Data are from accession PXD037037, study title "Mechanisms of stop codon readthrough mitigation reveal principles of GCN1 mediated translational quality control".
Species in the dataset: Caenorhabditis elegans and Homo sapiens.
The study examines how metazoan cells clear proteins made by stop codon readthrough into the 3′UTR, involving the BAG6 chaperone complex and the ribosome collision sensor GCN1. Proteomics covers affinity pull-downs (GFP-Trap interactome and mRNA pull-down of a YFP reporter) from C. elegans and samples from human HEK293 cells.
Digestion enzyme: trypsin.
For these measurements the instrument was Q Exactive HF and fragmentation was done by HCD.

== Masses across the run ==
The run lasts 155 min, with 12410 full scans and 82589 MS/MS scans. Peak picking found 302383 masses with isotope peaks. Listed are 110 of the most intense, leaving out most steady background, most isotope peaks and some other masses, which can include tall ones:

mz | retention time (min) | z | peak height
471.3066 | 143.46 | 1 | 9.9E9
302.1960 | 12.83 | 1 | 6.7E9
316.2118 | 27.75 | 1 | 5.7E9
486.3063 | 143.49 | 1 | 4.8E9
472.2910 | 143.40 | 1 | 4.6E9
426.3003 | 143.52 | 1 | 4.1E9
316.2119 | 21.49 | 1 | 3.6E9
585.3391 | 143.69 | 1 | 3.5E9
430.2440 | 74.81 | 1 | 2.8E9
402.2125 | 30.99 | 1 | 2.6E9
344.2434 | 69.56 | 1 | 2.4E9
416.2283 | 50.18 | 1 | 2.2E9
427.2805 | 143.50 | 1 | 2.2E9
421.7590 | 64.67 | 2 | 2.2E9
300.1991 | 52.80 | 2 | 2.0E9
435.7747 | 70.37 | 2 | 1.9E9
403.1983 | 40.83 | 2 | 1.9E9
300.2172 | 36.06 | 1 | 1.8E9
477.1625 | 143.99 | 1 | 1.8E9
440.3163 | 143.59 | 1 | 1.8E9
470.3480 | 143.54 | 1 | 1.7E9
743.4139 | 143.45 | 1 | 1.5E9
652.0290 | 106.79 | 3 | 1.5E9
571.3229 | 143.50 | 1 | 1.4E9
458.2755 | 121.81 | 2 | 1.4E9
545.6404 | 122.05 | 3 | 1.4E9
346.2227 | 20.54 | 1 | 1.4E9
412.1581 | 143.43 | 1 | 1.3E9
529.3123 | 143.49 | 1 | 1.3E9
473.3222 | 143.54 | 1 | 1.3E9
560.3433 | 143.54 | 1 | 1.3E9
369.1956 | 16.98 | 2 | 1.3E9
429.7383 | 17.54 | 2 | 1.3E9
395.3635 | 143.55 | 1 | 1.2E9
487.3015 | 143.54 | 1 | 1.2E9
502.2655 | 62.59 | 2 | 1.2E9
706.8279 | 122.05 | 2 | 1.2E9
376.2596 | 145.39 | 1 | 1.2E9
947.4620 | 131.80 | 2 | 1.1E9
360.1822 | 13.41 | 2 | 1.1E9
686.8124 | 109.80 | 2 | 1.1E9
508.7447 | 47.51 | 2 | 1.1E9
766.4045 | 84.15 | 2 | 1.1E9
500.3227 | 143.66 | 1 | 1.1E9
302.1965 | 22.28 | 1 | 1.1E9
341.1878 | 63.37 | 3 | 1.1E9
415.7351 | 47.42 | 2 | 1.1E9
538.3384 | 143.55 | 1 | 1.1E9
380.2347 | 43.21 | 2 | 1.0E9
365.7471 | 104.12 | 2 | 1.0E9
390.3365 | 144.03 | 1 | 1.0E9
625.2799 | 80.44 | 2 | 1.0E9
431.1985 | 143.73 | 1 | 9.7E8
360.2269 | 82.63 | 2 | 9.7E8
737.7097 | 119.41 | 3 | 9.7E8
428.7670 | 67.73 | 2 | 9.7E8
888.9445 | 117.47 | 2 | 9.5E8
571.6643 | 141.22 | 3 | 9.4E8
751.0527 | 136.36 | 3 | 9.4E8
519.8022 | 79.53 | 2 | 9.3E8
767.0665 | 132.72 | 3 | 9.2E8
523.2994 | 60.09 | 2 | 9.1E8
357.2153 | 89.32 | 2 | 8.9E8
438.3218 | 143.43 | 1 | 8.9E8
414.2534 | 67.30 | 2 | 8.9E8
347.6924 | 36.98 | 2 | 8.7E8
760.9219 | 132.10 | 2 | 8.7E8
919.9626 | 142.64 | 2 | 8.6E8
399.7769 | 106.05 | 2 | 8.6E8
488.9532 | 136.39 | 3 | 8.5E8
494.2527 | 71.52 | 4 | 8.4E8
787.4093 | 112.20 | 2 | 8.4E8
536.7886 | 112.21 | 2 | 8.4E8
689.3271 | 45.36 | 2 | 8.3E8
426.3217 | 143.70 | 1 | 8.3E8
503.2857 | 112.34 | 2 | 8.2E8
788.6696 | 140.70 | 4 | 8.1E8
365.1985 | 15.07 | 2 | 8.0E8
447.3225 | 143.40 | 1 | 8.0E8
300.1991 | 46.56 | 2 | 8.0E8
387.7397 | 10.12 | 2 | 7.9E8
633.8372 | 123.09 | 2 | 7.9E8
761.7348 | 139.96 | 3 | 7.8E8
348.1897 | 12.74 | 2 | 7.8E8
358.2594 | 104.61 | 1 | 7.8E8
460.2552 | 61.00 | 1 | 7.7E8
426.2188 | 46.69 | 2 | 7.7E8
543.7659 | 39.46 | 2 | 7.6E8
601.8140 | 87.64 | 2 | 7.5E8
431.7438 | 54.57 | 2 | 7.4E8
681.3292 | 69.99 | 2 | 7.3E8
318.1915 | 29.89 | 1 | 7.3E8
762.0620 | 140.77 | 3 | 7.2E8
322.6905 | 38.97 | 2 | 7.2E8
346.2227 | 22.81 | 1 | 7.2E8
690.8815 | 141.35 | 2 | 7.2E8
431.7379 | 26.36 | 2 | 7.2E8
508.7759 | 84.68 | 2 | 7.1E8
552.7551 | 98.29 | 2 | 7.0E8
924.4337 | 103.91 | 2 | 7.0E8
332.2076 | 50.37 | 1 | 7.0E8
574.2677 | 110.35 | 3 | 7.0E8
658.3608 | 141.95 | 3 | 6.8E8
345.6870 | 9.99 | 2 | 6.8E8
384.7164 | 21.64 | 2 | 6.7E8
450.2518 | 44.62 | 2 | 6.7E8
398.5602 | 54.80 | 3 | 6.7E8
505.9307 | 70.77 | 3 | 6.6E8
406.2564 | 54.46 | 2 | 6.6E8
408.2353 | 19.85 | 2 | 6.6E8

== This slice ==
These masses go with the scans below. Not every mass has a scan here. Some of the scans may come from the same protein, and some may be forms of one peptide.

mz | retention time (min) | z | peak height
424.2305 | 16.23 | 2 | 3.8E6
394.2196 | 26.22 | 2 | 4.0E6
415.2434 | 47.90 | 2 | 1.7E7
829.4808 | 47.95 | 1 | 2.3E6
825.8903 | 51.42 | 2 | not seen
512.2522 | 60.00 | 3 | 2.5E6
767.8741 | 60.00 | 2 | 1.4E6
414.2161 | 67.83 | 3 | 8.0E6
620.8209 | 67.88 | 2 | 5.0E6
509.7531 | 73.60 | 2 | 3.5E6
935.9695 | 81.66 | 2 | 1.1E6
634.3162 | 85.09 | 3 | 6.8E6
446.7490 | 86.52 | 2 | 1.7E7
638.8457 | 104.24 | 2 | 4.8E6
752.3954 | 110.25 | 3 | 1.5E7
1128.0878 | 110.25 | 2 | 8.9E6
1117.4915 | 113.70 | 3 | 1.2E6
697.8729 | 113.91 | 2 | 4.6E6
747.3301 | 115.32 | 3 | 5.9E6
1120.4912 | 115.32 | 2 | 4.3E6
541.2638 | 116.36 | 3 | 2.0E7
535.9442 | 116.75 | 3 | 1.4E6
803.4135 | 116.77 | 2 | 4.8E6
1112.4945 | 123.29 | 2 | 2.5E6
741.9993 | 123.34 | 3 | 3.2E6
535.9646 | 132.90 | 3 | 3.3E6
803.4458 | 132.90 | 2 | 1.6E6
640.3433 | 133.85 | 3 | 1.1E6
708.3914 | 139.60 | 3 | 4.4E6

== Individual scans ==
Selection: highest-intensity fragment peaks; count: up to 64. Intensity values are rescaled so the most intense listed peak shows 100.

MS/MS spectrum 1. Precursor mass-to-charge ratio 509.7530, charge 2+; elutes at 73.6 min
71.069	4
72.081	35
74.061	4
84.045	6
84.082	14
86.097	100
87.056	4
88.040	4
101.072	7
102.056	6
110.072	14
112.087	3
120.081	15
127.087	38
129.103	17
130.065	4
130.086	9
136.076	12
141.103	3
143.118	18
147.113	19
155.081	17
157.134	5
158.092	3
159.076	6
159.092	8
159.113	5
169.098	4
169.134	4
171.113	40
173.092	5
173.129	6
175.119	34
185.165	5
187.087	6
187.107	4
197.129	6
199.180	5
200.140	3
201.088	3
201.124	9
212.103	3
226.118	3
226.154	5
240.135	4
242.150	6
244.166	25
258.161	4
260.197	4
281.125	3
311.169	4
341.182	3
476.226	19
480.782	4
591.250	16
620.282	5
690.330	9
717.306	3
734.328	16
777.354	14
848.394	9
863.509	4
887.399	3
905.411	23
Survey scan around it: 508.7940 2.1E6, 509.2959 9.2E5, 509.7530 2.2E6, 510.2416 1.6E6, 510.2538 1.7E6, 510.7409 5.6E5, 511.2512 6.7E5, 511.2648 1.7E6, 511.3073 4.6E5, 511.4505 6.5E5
Suggested sequence: LGASVDWDR - high, 99%
Source protein: Valine--tRNA ligase (glp-4, Q9U1Q4)
Peak identities:
m/z 175.119: y1
m/z 476.226: y3
m/z 591.250: y4
m/z 777.354: y6
m/z 848.394: y7
m/z 905.411: y8
m/z 171.113: b2
m/z 242.150: b3
m/z 158.092: y1-17
m/z 887.399: y8-18
m/z 311.169: b4-18
m/z 143.118: a2
m/z 159.076: int. AS
m/z 159.113: int. SV-28
m/z 169.098: int. SV-18
m/z 187.107: int. SV
m/z 72.081: V immonium
m/z 86.097: L/I immonium
m/z 88.040: D immonium
m/z 112.087: R-17 immonium
m/z 159.092: W immonium

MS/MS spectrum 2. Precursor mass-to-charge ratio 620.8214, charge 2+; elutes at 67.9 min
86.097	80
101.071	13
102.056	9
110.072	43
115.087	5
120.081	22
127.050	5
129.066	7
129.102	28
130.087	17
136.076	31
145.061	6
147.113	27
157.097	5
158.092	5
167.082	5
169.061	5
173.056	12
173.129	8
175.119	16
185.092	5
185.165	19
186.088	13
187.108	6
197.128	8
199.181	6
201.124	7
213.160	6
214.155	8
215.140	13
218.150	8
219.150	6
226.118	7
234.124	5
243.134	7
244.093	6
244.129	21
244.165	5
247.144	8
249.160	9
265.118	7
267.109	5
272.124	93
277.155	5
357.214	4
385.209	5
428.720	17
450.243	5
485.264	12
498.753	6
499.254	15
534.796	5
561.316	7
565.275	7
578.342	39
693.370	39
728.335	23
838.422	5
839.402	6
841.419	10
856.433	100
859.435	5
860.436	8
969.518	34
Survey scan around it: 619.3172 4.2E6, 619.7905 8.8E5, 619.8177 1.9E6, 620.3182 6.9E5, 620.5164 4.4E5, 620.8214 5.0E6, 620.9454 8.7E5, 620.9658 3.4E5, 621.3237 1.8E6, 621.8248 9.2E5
Suggested sequence: GDVIYDQFRK - high, 99%
Source protein: Valine--tRNA ligase (glp-4, Q9U1Q4)
Peak identities:
m/z 147.113: y1
m/z 578.342: y4
m/z 693.370: y5
m/z 856.433: y6
m/z 428.720: y6^2
m/z 969.518: y7
m/z 485.264: y7^2
m/z 534.796: y8^2
m/z 173.056: b2
m/z 272.124: b3
m/z 385.209: b4
m/z 129.102: y1-18
m/z 130.087: y1-17
m/z 561.316: y4-17
m/z 838.422: y6-18
m/z 839.402: y6-17
m/z 145.061: a2
m/z 244.129: a3
m/z 357.214: a4
m/z 185.165: int. VI-28
m/z 213.160: int. VI
m/z 244.093: int. DQ
m/z 249.160: int. IY-28
m/z 277.155: int. IY
m/z 86.097: L/I immonium
m/z 101.071: Q immonium
m/z 120.081: F immonium
m/z 136.076: Y immonium

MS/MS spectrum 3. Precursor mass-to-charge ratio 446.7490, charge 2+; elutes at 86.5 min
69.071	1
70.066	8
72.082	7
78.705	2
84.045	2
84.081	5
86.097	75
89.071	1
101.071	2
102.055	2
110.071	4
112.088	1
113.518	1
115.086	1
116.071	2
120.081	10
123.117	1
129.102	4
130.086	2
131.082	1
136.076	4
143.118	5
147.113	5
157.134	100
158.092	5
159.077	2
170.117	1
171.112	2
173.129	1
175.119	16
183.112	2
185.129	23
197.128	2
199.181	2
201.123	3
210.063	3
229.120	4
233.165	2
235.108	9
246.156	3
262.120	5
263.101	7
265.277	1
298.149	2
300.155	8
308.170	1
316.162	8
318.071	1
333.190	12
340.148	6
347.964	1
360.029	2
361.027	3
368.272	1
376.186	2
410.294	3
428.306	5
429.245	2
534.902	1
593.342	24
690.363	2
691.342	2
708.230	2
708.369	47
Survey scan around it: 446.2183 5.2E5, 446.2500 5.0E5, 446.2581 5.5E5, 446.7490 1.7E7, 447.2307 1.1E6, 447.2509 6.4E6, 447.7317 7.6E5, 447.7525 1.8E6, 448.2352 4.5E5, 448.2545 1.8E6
Suggested sequence: AIDFISAR - medium, 75% / anything else - very low, 25%
Source protein: Transmembrane protein 33 homolog (npp-25, Q9XWV0), if the peptide is right
Peak identities:
m/z 175.119: y1
m/z 246.156: y2
m/z 333.190: y3
m/z 593.342: y5
m/z 708.369: y6
m/z 185.129: b2
m/z 300.155: b3
m/z 158.092: y1-17
m/z 316.162: y3-17
m/z 429.245: y4-17
m/z 690.363: y6-18
m/z 691.342: y6-17
m/z 157.134: a2
m/z 131.082: int. SA-28
m/z 159.077: int. SA
m/z 173.129: int. IS-28
m/z 183.112: int. IS-18
m/z 201.123: int. IS
m/z 229.120: int. ID
m/z 235.108: int. DF-28
m/z 263.101: int. DF
m/z 376.186: int. IDF
m/z 86.097: L/I immonium
m/z 112.088: R-17 immonium
m/z 120.081: F immonium

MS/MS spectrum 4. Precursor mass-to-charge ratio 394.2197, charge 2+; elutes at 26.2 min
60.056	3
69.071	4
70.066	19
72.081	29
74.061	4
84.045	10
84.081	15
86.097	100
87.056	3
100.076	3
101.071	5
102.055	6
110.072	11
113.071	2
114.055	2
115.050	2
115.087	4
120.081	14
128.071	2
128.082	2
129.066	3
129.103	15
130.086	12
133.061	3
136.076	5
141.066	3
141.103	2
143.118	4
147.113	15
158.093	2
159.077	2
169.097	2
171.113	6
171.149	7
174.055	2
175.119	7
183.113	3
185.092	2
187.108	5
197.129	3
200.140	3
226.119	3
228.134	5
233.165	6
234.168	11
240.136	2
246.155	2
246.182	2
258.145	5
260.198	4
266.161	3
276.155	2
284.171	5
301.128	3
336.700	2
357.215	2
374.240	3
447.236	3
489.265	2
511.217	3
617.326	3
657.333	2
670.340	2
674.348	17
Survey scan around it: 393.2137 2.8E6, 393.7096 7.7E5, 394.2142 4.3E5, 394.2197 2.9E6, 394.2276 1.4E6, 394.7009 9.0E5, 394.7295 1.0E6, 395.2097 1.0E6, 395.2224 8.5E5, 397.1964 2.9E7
Suggested sequence: IGGADNLK - high, 99%
Source protein: Dynein heavy chain, cytoplasmic (dhc-1, Q19020)
Peak identities:
m/z 147.113: y1
m/z 260.198: y2
m/z 374.240: y3
m/z 489.265: y4
m/z 617.326: y6
m/z 674.348: y7
m/z 171.113: b2
m/z 228.134: b3
m/z 129.103: y1-18
m/z 130.086: y1-17
m/z 357.215: y3-17
m/z 511.217: b6-17
m/z 143.118: a2
m/z 200.140: a3
m/z 101.071: int. GA-28
m/z 115.050: int. GG
m/z 129.066: int. GA
m/z 84.081: K-17 immonium
m/z 86.097: L/I immonium
m/z 87.056: N immonium

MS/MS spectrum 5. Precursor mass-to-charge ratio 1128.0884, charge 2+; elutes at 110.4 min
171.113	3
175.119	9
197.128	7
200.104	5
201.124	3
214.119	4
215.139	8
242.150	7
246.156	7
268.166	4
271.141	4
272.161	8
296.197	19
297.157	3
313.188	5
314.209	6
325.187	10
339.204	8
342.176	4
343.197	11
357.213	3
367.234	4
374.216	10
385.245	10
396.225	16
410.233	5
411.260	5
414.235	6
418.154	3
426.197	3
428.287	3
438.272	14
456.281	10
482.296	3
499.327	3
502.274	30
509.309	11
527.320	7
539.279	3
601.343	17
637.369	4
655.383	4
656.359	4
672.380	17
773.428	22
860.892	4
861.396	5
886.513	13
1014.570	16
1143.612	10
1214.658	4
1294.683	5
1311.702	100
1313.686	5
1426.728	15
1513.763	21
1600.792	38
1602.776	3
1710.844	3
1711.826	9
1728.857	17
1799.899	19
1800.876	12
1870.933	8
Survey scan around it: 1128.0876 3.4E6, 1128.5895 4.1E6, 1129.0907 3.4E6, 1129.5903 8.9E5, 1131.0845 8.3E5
Suggested sequence: LTVAAAQSSDPAEQLTAVQQAR - high, 99%
Source protein: Importin subunit alpha-3 (ima-3, Q19969)
Peak identities:
m/z 175.119: y1
m/z 246.156: y2
m/z 374.216: y3
m/z 502.274: y4
m/z 601.343: y5
m/z 672.380: y6
m/z 773.428: y7
m/z 886.513: y8
m/z 1014.570: y9
m/z 1143.612: y10
m/z 1214.658: y11
m/z 1311.702: y12
m/z 656.359: y12^2
m/z 1426.728: y13
m/z 1513.763: y14
m/z 1600.792: y15
m/z 1728.857: y16
m/z 1799.899: y17
m/z 1870.933: y18
m/z 215.139: b2
m/z 314.209: b3
m/z 385.245: b4
m/z 456.281: b5
m/z 527.320: b6
m/z 655.383: b7
m/z 1294.683: y12-17
m/z 1710.844: y16-18
m/z 1711.826: y16-17
m/z 197.128: b2-18
m/z 296.197: b3-18
m/z 367.234: b4-18
m/z 438.272: b5-18
m/z 509.309: b6-18
m/z 637.369: b7-18
m/z 428.287: a5
m/z 499.327: a6
m/z 171.113: int. VA
m/z 200.104: int. AQ
m/z 201.124: int. TV
m/z 214.119: int. AAA
m/z 242.150: int. QL
m/z 271.141: int. AAQ
m/z 272.161: int. TVA
m/z 313.188: int. VAAA
m/z 325.187: int. QLT-18
m/z 342.176: int. AAAQ
m/z 343.197: int. QLT
m/z 414.235: int. QLTA
m/z 418.154: int. QSSD
m/z 426.197: int. PAEQ

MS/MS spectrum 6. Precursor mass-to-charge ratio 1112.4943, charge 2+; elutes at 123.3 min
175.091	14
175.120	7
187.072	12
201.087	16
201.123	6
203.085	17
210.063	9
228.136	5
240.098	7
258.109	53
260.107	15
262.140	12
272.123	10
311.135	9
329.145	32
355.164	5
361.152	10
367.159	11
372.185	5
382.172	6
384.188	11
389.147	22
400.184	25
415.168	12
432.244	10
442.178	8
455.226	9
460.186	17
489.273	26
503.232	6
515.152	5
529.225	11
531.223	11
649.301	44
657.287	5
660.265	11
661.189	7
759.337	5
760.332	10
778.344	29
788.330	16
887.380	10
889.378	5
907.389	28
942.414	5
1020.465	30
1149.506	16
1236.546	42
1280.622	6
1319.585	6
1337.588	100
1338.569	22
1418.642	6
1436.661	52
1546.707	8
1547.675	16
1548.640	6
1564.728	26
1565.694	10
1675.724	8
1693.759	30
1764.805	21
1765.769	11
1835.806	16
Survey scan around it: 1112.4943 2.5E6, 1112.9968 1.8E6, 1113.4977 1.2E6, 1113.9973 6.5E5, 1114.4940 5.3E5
Suggested sequence: MAGEAAEQVTSEIEEC[Carbamidomethyl]GGLDK - high, 99%
Source protein: Importin subunit alpha-3 (ima-3, Q19969)
Peak identities:
m/z 262.140: y2
m/z 432.244: y4
m/z 489.273: y5
m/z 649.301: y6
m/z 778.344: y7
m/z 907.389: y8
m/z 1020.465: y9
m/z 1149.506: y10
m/z 1236.546: y11
m/z 1337.588: y12
m/z 1436.661: y13
m/z 1564.728: y14
m/z 1693.759: y15
m/z 1764.805: y16
m/z 1835.806: y17
m/z 203.085: b2
m/z 260.107: b3
m/z 389.147: b4
m/z 460.186: b5
m/z 531.223: b6
m/z 660.265: b7
m/z 788.330: b8
m/z 887.380: b9
m/z 760.332: y7-18
m/z 889.378: y8-18
m/z 1319.585: y12-18
m/z 1418.642: y13-18
m/z 1546.707: y14-18
m/z 1547.675: y14-17
m/z 1675.724: y15-18
m/z 442.178: b5-18
m/z 175.091: a2
m/z 361.152: a4
m/z 503.232: a6
m/z 187.072: int. GE
m/z 201.087: int. EA
m/z 201.123: int. VT
m/z 228.136: int. QV
m/z 240.098: int. EQ-18
m/z 258.109: int. EQ
m/z 272.123: int. EAA
m/z 311.135: int. AEQ-18
m/z 329.145: int. AEQ
m/z 400.184: int. AAEQ

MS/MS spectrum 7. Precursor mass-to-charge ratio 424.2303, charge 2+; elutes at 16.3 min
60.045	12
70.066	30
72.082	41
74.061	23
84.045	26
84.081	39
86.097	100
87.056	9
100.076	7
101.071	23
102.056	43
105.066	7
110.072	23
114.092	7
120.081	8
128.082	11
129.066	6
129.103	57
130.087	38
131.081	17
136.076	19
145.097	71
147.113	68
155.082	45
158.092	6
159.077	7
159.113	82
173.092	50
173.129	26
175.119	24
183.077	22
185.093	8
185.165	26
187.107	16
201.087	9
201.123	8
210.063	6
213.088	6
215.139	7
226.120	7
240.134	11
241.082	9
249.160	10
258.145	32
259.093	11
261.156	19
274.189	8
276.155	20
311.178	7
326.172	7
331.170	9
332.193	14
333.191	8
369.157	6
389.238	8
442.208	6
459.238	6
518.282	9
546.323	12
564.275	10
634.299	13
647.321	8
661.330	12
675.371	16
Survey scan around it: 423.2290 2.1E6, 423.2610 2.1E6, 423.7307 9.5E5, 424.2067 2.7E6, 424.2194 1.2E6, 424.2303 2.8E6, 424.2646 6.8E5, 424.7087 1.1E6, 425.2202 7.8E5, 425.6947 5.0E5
Suggested sequence: TAETLANK - high, 99%
Source protein: Dynein heavy chain, cytoplasmic (dhc-1, Q19020)
Peak identities:
m/z 147.113: y1
m/z 261.156: y2
m/z 332.193: y3
m/z 546.323: y5
m/z 675.371: y6
m/z 173.092: b2
m/z 129.103: y1-18
m/z 130.087: y1-17
m/z 155.082: b2-18
m/z 74.061: a1
m/z 145.097: a2
m/z 84.045: E-18 immonium
m/z 84.081: K-17 immonium
m/z 86.097: L/I immonium
m/z 87.056: N immonium
m/z 102.056: E immonium

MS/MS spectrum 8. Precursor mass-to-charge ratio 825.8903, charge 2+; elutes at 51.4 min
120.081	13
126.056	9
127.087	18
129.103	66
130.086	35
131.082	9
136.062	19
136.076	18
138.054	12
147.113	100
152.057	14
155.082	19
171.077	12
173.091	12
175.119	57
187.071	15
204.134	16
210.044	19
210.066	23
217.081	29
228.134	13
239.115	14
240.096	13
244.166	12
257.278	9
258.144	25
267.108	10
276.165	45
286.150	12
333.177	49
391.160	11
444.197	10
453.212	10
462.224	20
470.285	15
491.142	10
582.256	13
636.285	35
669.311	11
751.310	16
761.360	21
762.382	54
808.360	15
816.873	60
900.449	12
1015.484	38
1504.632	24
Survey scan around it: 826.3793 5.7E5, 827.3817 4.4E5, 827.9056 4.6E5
Suggested sequence: EREQLMIDSSEGEK - medium, 80% / anything else - very low, 20%
Source protein: Dynein heavy chain, cytoplasmic (dhc-1, Q19020), if the peptide is right
Peak identities:
m/z 147.113: y1
m/z 333.177: y3
m/z 462.224: y4
m/z 636.285: y6
m/z 751.310: y7
m/z 761.360: y13^2
m/z 286.150: b2
m/z 900.449: b7
m/z 1015.484: b8
m/z 1504.632: b13
m/z 129.103: y1-18
m/z 130.086: y1-17
m/z 258.144: y2-18
m/z 816.873: parent-18^2
m/z 187.071: int. EG
m/z 217.081: int. SE

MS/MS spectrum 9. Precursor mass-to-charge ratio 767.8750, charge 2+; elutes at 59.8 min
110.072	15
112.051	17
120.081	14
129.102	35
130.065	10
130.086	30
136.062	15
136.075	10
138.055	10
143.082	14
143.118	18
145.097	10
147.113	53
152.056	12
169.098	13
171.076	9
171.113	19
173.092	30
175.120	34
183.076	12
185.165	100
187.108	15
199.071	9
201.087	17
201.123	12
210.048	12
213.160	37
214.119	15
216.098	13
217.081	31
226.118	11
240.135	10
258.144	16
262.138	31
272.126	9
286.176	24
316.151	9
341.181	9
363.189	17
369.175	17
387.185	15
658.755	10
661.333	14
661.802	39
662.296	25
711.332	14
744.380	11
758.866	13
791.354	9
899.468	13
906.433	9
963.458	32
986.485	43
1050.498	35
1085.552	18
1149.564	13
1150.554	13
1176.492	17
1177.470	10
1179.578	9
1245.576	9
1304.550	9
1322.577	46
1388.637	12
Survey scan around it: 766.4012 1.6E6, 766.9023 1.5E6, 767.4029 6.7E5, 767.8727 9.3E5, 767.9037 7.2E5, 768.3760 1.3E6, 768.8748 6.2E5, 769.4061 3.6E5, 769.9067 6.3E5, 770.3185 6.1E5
Suggested sequence: LVTEEEREWTDK - high, 99%
Source protein: Dynein heavy chain, cytoplasmic (dhc-1, Q19020)
Peak identities:
m/z 147.113: y1
m/z 262.138: y2
m/z 363.189: y3
m/z 963.458: y7
m/z 1322.577: y10
m/z 661.802: y10^2
m/z 711.332: y11^2
m/z 213.160: b2
m/z 986.485: b8
m/z 1388.637: b11
m/z 129.102: y1-18
m/z 130.086: y1-17
m/z 185.165: a2
m/z 758.866: parent-18^2

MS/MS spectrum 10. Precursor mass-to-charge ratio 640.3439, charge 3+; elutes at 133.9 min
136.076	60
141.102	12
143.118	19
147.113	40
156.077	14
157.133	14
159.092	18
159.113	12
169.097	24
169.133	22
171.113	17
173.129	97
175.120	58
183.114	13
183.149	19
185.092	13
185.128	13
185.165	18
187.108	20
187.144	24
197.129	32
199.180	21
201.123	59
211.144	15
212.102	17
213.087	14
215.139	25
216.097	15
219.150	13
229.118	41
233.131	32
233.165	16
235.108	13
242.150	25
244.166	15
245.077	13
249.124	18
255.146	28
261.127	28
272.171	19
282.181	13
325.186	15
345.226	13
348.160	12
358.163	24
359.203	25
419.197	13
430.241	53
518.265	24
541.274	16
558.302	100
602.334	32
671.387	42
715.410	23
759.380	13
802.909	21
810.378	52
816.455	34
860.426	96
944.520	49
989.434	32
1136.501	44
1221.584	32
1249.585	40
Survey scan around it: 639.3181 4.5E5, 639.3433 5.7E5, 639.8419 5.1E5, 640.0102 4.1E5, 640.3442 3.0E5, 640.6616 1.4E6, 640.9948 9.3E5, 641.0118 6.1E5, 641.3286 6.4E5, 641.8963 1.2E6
Suggested sequence: M[Oxidation]LSAVSQQIQTIQEAVR selected as M+1 - high, 99%
Source protein: Dynein heavy chain, cytoplasmic (dhc-1, Q19020)
Peak identities:
m/z 175.120: y1
m/z 345.226: y3
m/z 715.410: y6
m/z 816.455: y7
m/z 944.520: y8
m/z 261.127: b2
m/z 348.160: b3
m/z 419.197: b4
m/z 518.265: b5
m/z 197.129: b2-64
m/z 233.131: a2

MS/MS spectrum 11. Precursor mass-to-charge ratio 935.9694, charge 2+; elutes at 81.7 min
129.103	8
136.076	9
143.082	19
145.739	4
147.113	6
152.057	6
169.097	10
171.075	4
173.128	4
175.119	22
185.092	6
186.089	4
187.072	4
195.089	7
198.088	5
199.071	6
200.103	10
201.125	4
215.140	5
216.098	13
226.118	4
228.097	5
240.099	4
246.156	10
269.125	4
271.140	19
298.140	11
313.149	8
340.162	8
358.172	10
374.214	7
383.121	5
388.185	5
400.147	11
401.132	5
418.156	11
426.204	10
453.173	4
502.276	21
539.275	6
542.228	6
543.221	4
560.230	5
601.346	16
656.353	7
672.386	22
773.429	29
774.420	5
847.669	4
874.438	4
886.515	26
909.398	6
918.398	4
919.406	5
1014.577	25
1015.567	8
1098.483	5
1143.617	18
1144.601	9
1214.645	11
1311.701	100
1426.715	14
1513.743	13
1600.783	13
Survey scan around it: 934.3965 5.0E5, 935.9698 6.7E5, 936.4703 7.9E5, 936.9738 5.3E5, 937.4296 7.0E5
Relative to scan 5, the neutral mass is about 384.24 Da lighter. Recurring here: scan 5's y9, y10, y11, y12, y12^2, y13, y14 and y15. Shifted by that mass: that scan's b6 to 143.082 (b2 here), b7 to 271.140 (b3 here).
Suggested sequence: AAQSSDPAEQLTAVQQAR - high, 99%
Source protein: Importin subunit alpha-3 (ima-3, Q19969)
Peak identities:
m/z 175.119: y1
m/z 246.156: y2
m/z 374.214: y3
m/z 502.276: y4
m/z 601.346: y5
m/z 672.386: y6
m/z 773.429: y7
m/z 886.515: y8
m/z 1014.577: y9
m/z 1143.617: y10
m/z 1214.645: y11
m/z 1311.701: y12
m/z 656.353: y12^2
m/z 1426.715: y13
m/z 1513.743: y14
m/z 1600.783: y15
m/z 143.082: b2
m/z 271.140: b3
m/z 358.172: b4
m/z 560.230: b6
m/z 340.162: b4-18
m/z 542.228: b6-18
m/z 169.097: int. PA
m/z 198.088: int. QS-18
m/z 200.103: int. AQ
m/z 215.140: int. LT
m/z 216.098: int. QS
m/z 298.140: int. PAE
m/z 418.156: int. QSSD

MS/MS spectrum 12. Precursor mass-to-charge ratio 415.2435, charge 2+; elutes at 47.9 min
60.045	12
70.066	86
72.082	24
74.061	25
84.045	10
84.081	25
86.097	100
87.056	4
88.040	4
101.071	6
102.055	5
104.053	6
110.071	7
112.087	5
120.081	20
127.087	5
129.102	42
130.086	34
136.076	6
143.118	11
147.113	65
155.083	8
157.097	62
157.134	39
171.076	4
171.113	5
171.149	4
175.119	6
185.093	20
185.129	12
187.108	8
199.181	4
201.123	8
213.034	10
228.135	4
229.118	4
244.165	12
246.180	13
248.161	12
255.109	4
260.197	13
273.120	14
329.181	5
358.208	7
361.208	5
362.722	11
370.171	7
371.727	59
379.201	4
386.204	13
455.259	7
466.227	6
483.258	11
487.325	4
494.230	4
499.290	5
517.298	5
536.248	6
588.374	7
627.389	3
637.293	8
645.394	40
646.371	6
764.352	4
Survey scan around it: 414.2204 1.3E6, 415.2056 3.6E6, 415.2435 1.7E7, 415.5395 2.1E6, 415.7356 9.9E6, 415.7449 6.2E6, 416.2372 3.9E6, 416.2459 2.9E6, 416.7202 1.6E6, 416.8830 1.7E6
Suggested sequence: SPGTNLLK - high, 99%
Source protein: SCP domain-containing protein (scl-2, Q20603)
Peak identities:
m/z 147.113: y1
m/z 260.197: y2
m/z 487.325: y4
m/z 244.165: y4^2
m/z 588.374: y5
m/z 645.394: y6
m/z 371.727: y7^2
m/z 185.093: b2
m/z 129.102: y1-18
m/z 130.086: y1-17
m/z 627.389: y6-18
m/z 362.722: y7-18^2
m/z 60.045: a1
m/z 157.097: a2
m/z 127.087: int. PG-28
m/z 155.083: int. PG
m/z 228.135: int. NL
m/z 255.109: int. GTN-18
m/z 273.120: int. GTN
m/z 329.181: int. TNL
m/z 370.171: int. PGTN
m/z 386.204: int. GTNL
m/z 483.258: int. PGTNL
m/z 70.066: P immonium
m/z 74.061: T immonium
m/z 84.081: K-17 immonium
m/z 86.097: L/I immonium
m/z 87.056: N immonium

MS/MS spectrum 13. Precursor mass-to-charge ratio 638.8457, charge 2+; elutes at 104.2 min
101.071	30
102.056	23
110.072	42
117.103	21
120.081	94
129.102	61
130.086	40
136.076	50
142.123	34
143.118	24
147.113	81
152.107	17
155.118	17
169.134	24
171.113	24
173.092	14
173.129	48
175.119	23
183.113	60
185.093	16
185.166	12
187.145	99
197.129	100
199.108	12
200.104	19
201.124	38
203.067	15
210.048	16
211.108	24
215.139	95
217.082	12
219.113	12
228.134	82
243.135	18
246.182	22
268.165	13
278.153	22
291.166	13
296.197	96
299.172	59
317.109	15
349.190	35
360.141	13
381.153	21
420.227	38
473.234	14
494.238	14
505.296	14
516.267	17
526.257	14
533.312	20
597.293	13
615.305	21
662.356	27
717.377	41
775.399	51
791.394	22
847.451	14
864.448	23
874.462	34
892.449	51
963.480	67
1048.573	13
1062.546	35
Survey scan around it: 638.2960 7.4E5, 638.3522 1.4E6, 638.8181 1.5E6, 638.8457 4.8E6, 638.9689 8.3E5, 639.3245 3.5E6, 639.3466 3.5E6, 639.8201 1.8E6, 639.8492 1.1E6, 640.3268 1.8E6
Suggested sequence: LTVATEELAAMK - high, 99%
Source protein: Dynein heavy chain, cytoplasmic (dhc-1, Q19020)
Peak identities:
m/z 147.113: y1
m/z 278.153: y2
m/z 349.190: y3
m/z 420.227: y4
m/z 533.312: y5
m/z 662.356: y6
m/z 791.394: y7
m/z 892.449: y8
m/z 963.480: y9
m/z 1062.546: y10
m/z 215.139: b2
m/z 129.102: y1-18
m/z 130.086: y1-17
m/z 473.234: y9-18^2
m/z 197.129: b2-18
m/z 296.197: b3-18
m/z 187.145: a2
m/z 360.141: int. TEE
m/z 102.056: E immonium

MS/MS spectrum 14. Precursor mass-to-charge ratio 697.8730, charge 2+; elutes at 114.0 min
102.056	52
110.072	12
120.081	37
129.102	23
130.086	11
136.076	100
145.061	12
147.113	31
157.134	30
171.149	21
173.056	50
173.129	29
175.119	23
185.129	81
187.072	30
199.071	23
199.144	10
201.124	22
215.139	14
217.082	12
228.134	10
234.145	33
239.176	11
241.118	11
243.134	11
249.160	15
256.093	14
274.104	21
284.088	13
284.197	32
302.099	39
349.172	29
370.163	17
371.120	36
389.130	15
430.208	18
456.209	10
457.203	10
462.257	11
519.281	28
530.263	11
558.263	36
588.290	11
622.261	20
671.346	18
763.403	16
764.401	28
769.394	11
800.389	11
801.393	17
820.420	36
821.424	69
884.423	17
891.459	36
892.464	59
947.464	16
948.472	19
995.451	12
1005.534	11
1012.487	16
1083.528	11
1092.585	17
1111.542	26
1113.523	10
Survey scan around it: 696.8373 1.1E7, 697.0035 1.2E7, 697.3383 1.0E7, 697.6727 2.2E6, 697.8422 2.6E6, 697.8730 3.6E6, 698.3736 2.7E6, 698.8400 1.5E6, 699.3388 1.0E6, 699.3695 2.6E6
Suggested sequence: LAVVQDYNTLMK - high, 99%
Source protein: Dynein heavy chain, cytoplasmic (dhc-1, Q19020)
Peak identities:
m/z 147.113: y1
m/z 769.394: y6
m/z 884.423: y7
m/z 1012.487: y8
m/z 1111.542: y9
m/z 185.129: b2
m/z 284.197: b3
m/z 129.102: y1-18
m/z 130.086: y1-17
m/z 995.451: y8-17
m/z 157.134: a2
m/z 136.076: Y immonium

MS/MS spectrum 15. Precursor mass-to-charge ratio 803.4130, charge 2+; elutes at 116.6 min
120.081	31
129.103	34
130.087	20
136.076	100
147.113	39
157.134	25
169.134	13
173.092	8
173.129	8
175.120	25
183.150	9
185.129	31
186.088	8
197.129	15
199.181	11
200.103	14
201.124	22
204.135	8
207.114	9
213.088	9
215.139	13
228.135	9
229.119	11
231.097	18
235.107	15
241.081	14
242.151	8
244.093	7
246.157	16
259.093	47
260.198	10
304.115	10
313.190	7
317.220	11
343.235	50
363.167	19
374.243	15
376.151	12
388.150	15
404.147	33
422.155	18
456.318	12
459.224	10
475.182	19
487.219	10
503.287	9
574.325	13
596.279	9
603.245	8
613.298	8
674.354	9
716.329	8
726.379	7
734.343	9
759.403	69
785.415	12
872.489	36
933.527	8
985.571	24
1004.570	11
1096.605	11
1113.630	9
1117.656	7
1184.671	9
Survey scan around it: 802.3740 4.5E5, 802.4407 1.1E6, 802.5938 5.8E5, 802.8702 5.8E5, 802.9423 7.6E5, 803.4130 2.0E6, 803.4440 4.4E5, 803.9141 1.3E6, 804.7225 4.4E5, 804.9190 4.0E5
Suggested sequence: EEYAQLIGQAENIK - high, 99%
Source protein: Dynein heavy chain, cytoplasmic (dhc-1, Q19020)
Peak identities:
m/z 147.113: y1
m/z 260.198: y2
m/z 374.243: y3
m/z 503.287: y4
m/z 574.325: y5
m/z 759.403: y7
m/z 872.489: y8
m/z 985.571: y9
m/z 1113.630: y10
m/z 1184.671: y11
m/z 259.093: b2
m/z 422.155: b3
m/z 734.343: b6
m/z 129.103: y1-18
m/z 130.087: y1-17
m/z 1096.605: y10-17
m/z 241.081: b2-18
m/z 404.147: b3-18
m/z 475.182: b4-18
m/z 603.245: b5-18
m/z 716.329: b6-18
m/z 231.097: a2
m/z 186.088: int. GQ
m/z 200.103: int. AQ
m/z 207.114: int. YA-28
m/z 228.135: int. NI
m/z 235.107: int. YA
m/z 242.151: int. QL
m/z 244.093: int. EN
m/z 313.190: int. AQL
m/z 363.167: int. YAQ
m/z 136.076: Y immonium

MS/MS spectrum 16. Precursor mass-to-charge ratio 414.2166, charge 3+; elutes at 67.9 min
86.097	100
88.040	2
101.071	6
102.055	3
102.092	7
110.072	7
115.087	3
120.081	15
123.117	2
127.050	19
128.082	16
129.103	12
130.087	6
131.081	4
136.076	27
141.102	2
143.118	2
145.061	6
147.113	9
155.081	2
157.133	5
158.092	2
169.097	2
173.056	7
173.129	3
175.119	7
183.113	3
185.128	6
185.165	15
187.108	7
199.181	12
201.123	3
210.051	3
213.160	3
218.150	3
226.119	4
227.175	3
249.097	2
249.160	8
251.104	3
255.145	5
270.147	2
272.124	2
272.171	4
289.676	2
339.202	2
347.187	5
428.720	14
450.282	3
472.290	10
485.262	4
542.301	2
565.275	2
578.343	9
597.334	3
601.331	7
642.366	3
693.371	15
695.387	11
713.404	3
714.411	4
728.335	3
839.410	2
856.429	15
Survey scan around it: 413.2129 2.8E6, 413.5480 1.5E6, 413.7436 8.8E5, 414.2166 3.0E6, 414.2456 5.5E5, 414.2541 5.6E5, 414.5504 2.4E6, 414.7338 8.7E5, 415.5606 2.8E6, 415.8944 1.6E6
Same neutral mass as scan 2, in a different charge state and at about the same time. The peaks in common include that scan's b2, b3, y1, y4, y5, y6, y6^2 and y7^2.
Suggested sequence: GDVIYDQFRK - high, 99%
Source protein: Valine--tRNA ligase (glp-4, Q9U1Q4)
Peak identities:
m/z 147.113: y1
m/z 450.282: y3
m/z 578.343: y4
m/z 289.676: y4^2
m/z 693.371: y5
m/z 347.187: y5^2
m/z 856.429: y6
m/z 428.720: y6^2
m/z 485.262: y7^2
m/z 173.056: b2
m/z 272.124: b3
m/z 129.103: y1-18
m/z 130.087: y1-17
m/z 839.410: y6-17
m/z 145.061: a2
m/z 185.165: int. VI-28
m/z 213.160: int. VI
m/z 86.097: L/I immonium
m/z 88.040: D immonium
m/z 101.071: Q immonium
m/z 120.081: F immonium
m/z 136.076: Y immonium

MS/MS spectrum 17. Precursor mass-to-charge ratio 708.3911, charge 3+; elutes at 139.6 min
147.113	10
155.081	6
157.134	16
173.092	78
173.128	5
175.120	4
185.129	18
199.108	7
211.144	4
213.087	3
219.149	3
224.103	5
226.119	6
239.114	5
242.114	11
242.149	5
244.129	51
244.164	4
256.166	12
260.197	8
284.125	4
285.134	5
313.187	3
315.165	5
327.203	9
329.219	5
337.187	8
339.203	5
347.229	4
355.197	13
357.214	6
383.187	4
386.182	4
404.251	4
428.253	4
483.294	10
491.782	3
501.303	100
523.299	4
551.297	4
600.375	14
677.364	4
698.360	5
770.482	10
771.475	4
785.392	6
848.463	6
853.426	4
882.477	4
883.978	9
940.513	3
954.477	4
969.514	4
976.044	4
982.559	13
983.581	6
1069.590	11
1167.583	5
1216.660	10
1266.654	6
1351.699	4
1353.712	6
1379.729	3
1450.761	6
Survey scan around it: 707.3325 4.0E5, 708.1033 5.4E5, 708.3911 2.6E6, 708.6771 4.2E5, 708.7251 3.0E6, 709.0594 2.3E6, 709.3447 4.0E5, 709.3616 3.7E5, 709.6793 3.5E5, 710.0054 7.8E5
Suggested sequence: TAALALQTHFSPDGIVPGSLK - high, 99%
Source protein: Dynein heavy chain, cytoplasmic (dhc-1, Q19020)
Peak identities:
m/z 147.113: y1
m/z 260.197: y2
m/z 347.229: y3
m/z 404.251: y4
m/z 501.303: y5
m/z 600.375: y6
m/z 770.482: y8
m/z 982.559: y10
m/z 491.782: y10^2
m/z 1069.590: y11
m/z 1216.660: y12
m/z 1353.712: y13
m/z 677.364: y13^2
m/z 848.463: y16^2
m/z 883.978: y17^2
m/z 940.513: y18^2
m/z 976.044: y19^2
m/z 173.092: b2
m/z 244.129: b3
m/z 357.214: b4
m/z 428.253: b5
m/z 329.219: y3-18
m/z 483.294: y5-18
m/z 242.149: y5-18^2
m/z 155.081: b2-18
m/z 226.119: b3-18
m/z 339.203: b4-18
m/z 157.134: int. AL-28
m/z 185.129: int. AL
m/z 213.087: int. PD
m/z 224.103: int. PGS-18
m/z 239.114: int. TH
m/z 242.114: int. PGS
m/z 256.166: int. AAL
m/z 285.134: int. HF
m/z 313.187: int. ALQ
m/z 327.203: int. AALA
m/z 355.197: int. PGSL
m/z 386.182: int. THF

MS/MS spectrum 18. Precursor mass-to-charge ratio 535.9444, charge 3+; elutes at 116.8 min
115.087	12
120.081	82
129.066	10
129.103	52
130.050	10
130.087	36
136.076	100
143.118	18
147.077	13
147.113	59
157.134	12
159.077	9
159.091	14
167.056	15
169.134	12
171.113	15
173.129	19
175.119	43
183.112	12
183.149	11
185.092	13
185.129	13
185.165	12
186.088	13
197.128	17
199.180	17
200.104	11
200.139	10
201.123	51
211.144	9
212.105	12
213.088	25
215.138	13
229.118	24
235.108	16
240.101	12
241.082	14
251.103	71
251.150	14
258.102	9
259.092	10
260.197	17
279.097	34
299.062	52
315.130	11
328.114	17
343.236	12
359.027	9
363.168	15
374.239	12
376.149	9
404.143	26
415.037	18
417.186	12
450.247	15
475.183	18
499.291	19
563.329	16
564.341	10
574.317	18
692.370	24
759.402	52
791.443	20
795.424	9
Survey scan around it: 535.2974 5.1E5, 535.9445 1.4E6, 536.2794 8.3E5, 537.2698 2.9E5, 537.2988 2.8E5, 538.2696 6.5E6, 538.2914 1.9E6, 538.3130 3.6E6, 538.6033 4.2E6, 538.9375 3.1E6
Same neutral mass as scan 15, in a different charge state and at about the same time. Shared peaks include that scan's b2, y1, y2, y3, y5 and y7.
Suggested sequence: EEYAQLIGQAENIK - fairly high, 90%
Source protein: Dynein heavy chain, cytoplasmic (dhc-1, Q19020)
Peak identities:
m/z 147.113: y1
m/z 260.197: y2
m/z 374.239: y3
m/z 574.317: y5
m/z 759.402: y7
m/z 259.092: b2
m/z 129.103: y1-18
m/z 130.087: y1-17
m/z 241.082: b2-18
m/z 404.143: b3-18
m/z 475.183: b4-18
m/z 315.130: int. AEN
m/z 363.168: int. YAQ
m/z 136.076: Y immonium

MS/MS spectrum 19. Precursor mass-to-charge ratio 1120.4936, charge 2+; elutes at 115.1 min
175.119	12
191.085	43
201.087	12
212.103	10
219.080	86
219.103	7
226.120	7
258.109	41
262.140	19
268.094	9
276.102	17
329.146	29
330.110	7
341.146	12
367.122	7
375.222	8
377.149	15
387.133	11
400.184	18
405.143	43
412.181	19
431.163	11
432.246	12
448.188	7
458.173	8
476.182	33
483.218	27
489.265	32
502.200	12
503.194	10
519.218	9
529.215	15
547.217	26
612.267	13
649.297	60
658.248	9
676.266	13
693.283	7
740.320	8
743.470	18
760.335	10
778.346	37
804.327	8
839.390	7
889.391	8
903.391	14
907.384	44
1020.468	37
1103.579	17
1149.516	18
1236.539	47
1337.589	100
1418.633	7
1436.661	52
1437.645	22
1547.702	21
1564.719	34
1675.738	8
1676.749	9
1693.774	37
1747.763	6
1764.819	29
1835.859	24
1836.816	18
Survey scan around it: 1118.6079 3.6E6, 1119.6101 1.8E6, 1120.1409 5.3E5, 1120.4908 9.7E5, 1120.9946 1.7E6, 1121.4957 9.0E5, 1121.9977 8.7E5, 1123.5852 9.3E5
Relative to scan 6, this peptide measures about 16.00 Da heavier. The peaks in common include that scan's y9, y10, y11, y12, y13, y14, y15 and y16. Shifted by that mass: scan 6's b2 to 219.080, b3 to 276.102, b4 to 405.143, b5 to 476.182, b6 to 547.217.
Suggested sequence: M[Oxidation]AGEAAEQVTSEIEEC[Carbamidomethyl]GGLDK - high, 99%
Source protein: Importin subunit alpha-3 (ima-3, Q19969)
Peak identities:
m/z 262.140: y2
m/z 375.222: y3
m/z 432.246: y4
m/z 489.265: y5
m/z 649.297: y6
m/z 778.346: y7
m/z 907.384: y8
m/z 1020.468: y9
m/z 1149.516: y10
m/z 1236.539: y11
m/z 1337.589: y12
m/z 1436.661: y13
m/z 1564.719: y14
m/z 1693.774: y15
m/z 1764.819: y16
m/z 1835.859: y17
m/z 219.080: b2
m/z 276.102: b3
m/z 405.143: b4
m/z 476.182: b5
m/z 547.217: b6
m/z 676.266: b7
m/z 804.327: b8
m/z 903.391: b9
m/z 760.335: y7-18
m/z 1418.633: y13-18
m/z 1547.702: y14-17
m/z 1675.738: y15-18
m/z 1676.749: y15-17
m/z 1747.763: y16-17
m/z 212.103: b3-64
m/z 341.146: b4-64
m/z 387.133: b4-18
m/z 412.181: b5-64
m/z 458.173: b5-18
m/z 483.218: b6-64
m/z 529.215: b6-18
m/z 612.267: b7-64
m/z 658.248: b7-18
m/z 740.320: b8-64
m/z 839.390: b9-64
m/z 191.085: a2
m/z 377.149: a4
m/z 448.188: a5
m/z 201.087: int. EA
m/z 258.109: int. EQ
m/z 329.146: int. AEQ
m/z 400.184: int. AAEQ

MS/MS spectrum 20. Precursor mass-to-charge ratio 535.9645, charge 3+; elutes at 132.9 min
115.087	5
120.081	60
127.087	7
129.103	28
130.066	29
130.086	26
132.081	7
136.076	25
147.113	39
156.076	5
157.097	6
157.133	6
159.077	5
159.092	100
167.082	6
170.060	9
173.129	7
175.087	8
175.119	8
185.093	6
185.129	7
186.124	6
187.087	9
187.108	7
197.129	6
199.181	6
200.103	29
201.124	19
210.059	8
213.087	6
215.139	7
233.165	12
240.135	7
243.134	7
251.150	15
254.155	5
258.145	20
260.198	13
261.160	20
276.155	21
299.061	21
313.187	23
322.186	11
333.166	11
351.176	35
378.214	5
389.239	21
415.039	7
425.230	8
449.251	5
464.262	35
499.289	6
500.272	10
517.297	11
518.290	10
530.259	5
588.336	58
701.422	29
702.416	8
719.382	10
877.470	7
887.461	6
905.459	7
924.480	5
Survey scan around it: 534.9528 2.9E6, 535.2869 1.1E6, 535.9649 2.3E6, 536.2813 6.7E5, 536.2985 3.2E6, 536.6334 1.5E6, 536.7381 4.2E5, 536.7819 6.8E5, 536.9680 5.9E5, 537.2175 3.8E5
Suggested sequence: NVHLAPSWLAQLEK - high, 99%
Source protein: Dynein heavy chain, cytoplasmic (dhc-1, Q19020)
Peak identities:
m/z 147.113: y1
m/z 276.155: y2
m/z 389.239: y3
m/z 517.297: y4
m/z 588.336: y5
m/z 701.422: y6
m/z 351.176: b3
m/z 464.262: b4
m/z 719.382: b7
m/z 905.459: b8
m/z 129.103: y1-18
m/z 130.086: y1-17
m/z 258.145: y2-18
m/z 130.066: y2-17^2
m/z 499.289: y4-18
m/z 500.272: y4-17
m/z 333.166: b3-18
m/z 887.461: b8-18
m/z 186.124: a2
m/z 877.470: a8
m/z 157.097: int. PS-28
m/z 157.133: int. LA-28
m/z 167.082: int. PS-18
m/z 185.093: int. PS
m/z 185.129: int. LA
m/z 200.103: int. AQ
m/z 215.139: int. LE-28
m/z 243.134: int. LE
m/z 251.150: int. HL
m/z 313.187: int. LAQ
m/z 322.186: int. HLA
m/z 159.092: W immonium

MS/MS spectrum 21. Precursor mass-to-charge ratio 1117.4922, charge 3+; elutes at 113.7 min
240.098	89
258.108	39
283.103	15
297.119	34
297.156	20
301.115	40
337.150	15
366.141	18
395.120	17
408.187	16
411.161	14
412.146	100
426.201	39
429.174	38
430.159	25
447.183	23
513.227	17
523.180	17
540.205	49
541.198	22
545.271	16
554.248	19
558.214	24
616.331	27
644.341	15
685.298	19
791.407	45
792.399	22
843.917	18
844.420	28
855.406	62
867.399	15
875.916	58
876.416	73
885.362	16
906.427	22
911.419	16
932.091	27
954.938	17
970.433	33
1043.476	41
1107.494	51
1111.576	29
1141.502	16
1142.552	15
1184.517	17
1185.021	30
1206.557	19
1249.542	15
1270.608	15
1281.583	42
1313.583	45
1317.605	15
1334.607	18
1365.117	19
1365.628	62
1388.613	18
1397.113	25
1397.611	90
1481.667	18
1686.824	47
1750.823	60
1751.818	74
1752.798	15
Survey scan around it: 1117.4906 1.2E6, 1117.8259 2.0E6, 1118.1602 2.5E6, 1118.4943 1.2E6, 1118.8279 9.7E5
Suggested sequence: EQGDQPAGAESGGEESAPATFQVHDGLFM[Oxidation]TDR - fairly high, 90%
Source protein: Dynein heavy chain, cytoplasmic (dhc-1, Q19020)
Peak identities:
m/z 685.298: y5
m/z 855.406: y7
m/z 970.433: y8
m/z 1107.494: y9
m/z 554.248: y9^2
m/z 1206.557: y10
m/z 1334.607: y11
m/z 1481.667: y12
m/z 1750.823: y15
m/z 875.916: y15^2
m/z 911.419: y16^2
m/z 954.938: y17^2
m/z 1184.517: y22^2
m/z 1397.113: y27^2
m/z 258.108: b2
m/z 430.159: b4
m/z 558.214: b5
m/z 791.407: y7-64
m/z 906.427: y8-64
m/z 1142.552: y10-64
m/z 1317.605: y11-17
m/z 1686.824: y15-64
m/z 843.917: y15-64^2
m/z 867.399: y15-17^2
m/z 1365.117: y27-64^2
m/z 1388.613: y27-17^2
m/z 240.098: b2-18
m/z 297.119: b3-18
m/z 412.146: b4-18
m/z 540.205: b5-18
m/z 541.198: b5-17
m/z 297.156: int. QPA
m/z 301.115: int. QGD
m/z 426.201: int. PAGAE
m/z 429.174: int. QGDQ
m/z 513.227: int. PAGAES
m/z 545.271: int. PATFQ
m/z 644.341: int. PATFQV
m/z 844.420: y15-64^2 iso1
m/z 876.416: y15^2 iso1
m/z 1185.021: y22^2 iso1
m/z 1751.818: y15 iso1

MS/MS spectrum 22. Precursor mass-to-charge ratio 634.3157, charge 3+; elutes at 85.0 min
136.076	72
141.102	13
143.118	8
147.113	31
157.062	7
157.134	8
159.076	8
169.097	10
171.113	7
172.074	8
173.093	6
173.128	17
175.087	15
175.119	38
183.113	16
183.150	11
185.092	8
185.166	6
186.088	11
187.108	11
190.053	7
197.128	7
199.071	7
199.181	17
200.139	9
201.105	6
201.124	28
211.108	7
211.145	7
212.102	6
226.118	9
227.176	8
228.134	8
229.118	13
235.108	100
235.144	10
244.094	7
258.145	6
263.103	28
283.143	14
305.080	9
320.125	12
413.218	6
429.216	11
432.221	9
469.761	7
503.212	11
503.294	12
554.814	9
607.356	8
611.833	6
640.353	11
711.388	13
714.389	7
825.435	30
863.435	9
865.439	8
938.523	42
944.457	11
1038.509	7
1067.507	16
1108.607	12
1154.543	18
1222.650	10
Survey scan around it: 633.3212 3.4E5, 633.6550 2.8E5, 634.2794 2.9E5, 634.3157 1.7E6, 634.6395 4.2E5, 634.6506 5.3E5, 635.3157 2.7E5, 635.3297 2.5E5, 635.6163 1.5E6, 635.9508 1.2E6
Suggested sequence: DFGSSGQNGIINAHNTLR - high, 99%
Source protein: SCP domain-containing protein (scl-2, Q20603)
Peak identities:
m/z 175.119: y1
m/z 503.294: y4
m/z 640.353: y5
m/z 711.388: y6
m/z 825.435: y7
m/z 413.218: y7^2
m/z 938.523: y8
m/z 469.761: y8^2
m/z 1108.607: y10
m/z 554.814: y10^2
m/z 1222.650: y11
m/z 611.833: y11^2
m/z 263.103: b2
m/z 320.125: b3
m/z 235.108: a2

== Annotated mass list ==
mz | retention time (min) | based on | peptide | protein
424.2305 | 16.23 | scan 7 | TAETLANK | dhc-1
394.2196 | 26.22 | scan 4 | IGGADNLK | dhc-1
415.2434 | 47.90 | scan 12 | SPGTNLLK | scl-2
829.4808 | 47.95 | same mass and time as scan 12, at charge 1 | SPGTNLLK | scl-2
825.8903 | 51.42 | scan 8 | EREQLMIDSSEGEK (uncertain) | dhc-1, if the peptide is right
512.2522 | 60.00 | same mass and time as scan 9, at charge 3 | LVTEEEREWTDK | dhc-1
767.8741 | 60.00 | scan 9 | LVTEEEREWTDK | dhc-1
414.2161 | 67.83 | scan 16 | GDVIYDQFRK | glp-4
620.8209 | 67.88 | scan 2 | GDVIYDQFRK | glp-4
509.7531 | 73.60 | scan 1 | LGASVDWDR | glp-4
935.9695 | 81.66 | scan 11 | AAQSSDPAEQLTAVQQAR | ima-3
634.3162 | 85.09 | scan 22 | DFGSSGQNGIINAHNTLR | scl-2
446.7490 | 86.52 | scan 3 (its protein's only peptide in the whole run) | AIDFISAR (uncertain) | npp-25, if the peptide is right (rests on one peptide)
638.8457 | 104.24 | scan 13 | LTVATEELAAMK | dhc-1
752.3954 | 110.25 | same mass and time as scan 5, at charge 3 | LTVAAAQSSDPAEQLTAVQQAR | ima-3
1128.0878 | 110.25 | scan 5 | LTVAAAQSSDPAEQLTAVQQAR | ima-3
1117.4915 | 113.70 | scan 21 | EQGDQPAGAESGGEESAPATFQVHDGLFM[Oxidation]TDR | dhc-1
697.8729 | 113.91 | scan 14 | LAVVQDYNTLMK | dhc-1
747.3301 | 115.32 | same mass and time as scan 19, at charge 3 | M[Oxidation]AGEAAEQVTSEIEEC[Carbamidomethyl]GGLDK | ima-3
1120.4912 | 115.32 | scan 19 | M[Oxidation]AGEAAEQVTSEIEEC[Carbamidomethyl]GGLDK | ima-3
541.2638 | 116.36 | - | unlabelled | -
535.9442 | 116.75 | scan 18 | EEYAQLIGQAENIK | dhc-1
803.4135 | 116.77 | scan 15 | EEYAQLIGQAENIK | dhc-1
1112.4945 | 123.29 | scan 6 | MAGEAAEQVTSEIEEC[Carbamidomethyl]GGLDK | ima-3
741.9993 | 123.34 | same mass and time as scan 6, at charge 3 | MAGEAAEQVTSEIEEC[Carbamidomethyl]GGLDK | ima-3
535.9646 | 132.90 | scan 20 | NVHLAPSWLAQLEK | dhc-1
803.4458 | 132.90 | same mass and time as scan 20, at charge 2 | NVHLAPSWLAQLEK | dhc-1
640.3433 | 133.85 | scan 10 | M[Oxidation]LSAVSQQIQTIQEAVR selected as M+1 | dhc-1
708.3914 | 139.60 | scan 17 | TAALALQTHFSPDGIVPGSLK | dhc-1

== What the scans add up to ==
- Scans 1, 2 and 16: 2 peptides of Valine--tRNA ligase (glp-4, Q9U1Q4). These scans cover residues 207-225 of its 1050 residues.
- Scans 4, 7, 9, 10, 13, 14, 15, 17, 18, 20 and 21: 10 peptides of Dynein heavy chain, cytoplasmic (dhc-1, Q19020). These scans cover residues 77-108, 322-333, 1286-1297, 1926-1942, 2011-2018, 2359-2379, 2779-2790, 3392-3405, 4046-4059 and 4429-4436 of its 4568 residues. Scan 8 may belong here too.
- Scans 5, 6, 11 and 19: 3 peptides of Importin subunit alpha-3 (ima-3, Q19969). These scans cover residues 69-90 and 434-454 of its 514 residues.
- Scans 12 and 22: 2 peptides of SCP domain-containing protein (scl-2, Q20603). These scans cover residues 17-34 and 50-57 of its 207 residues.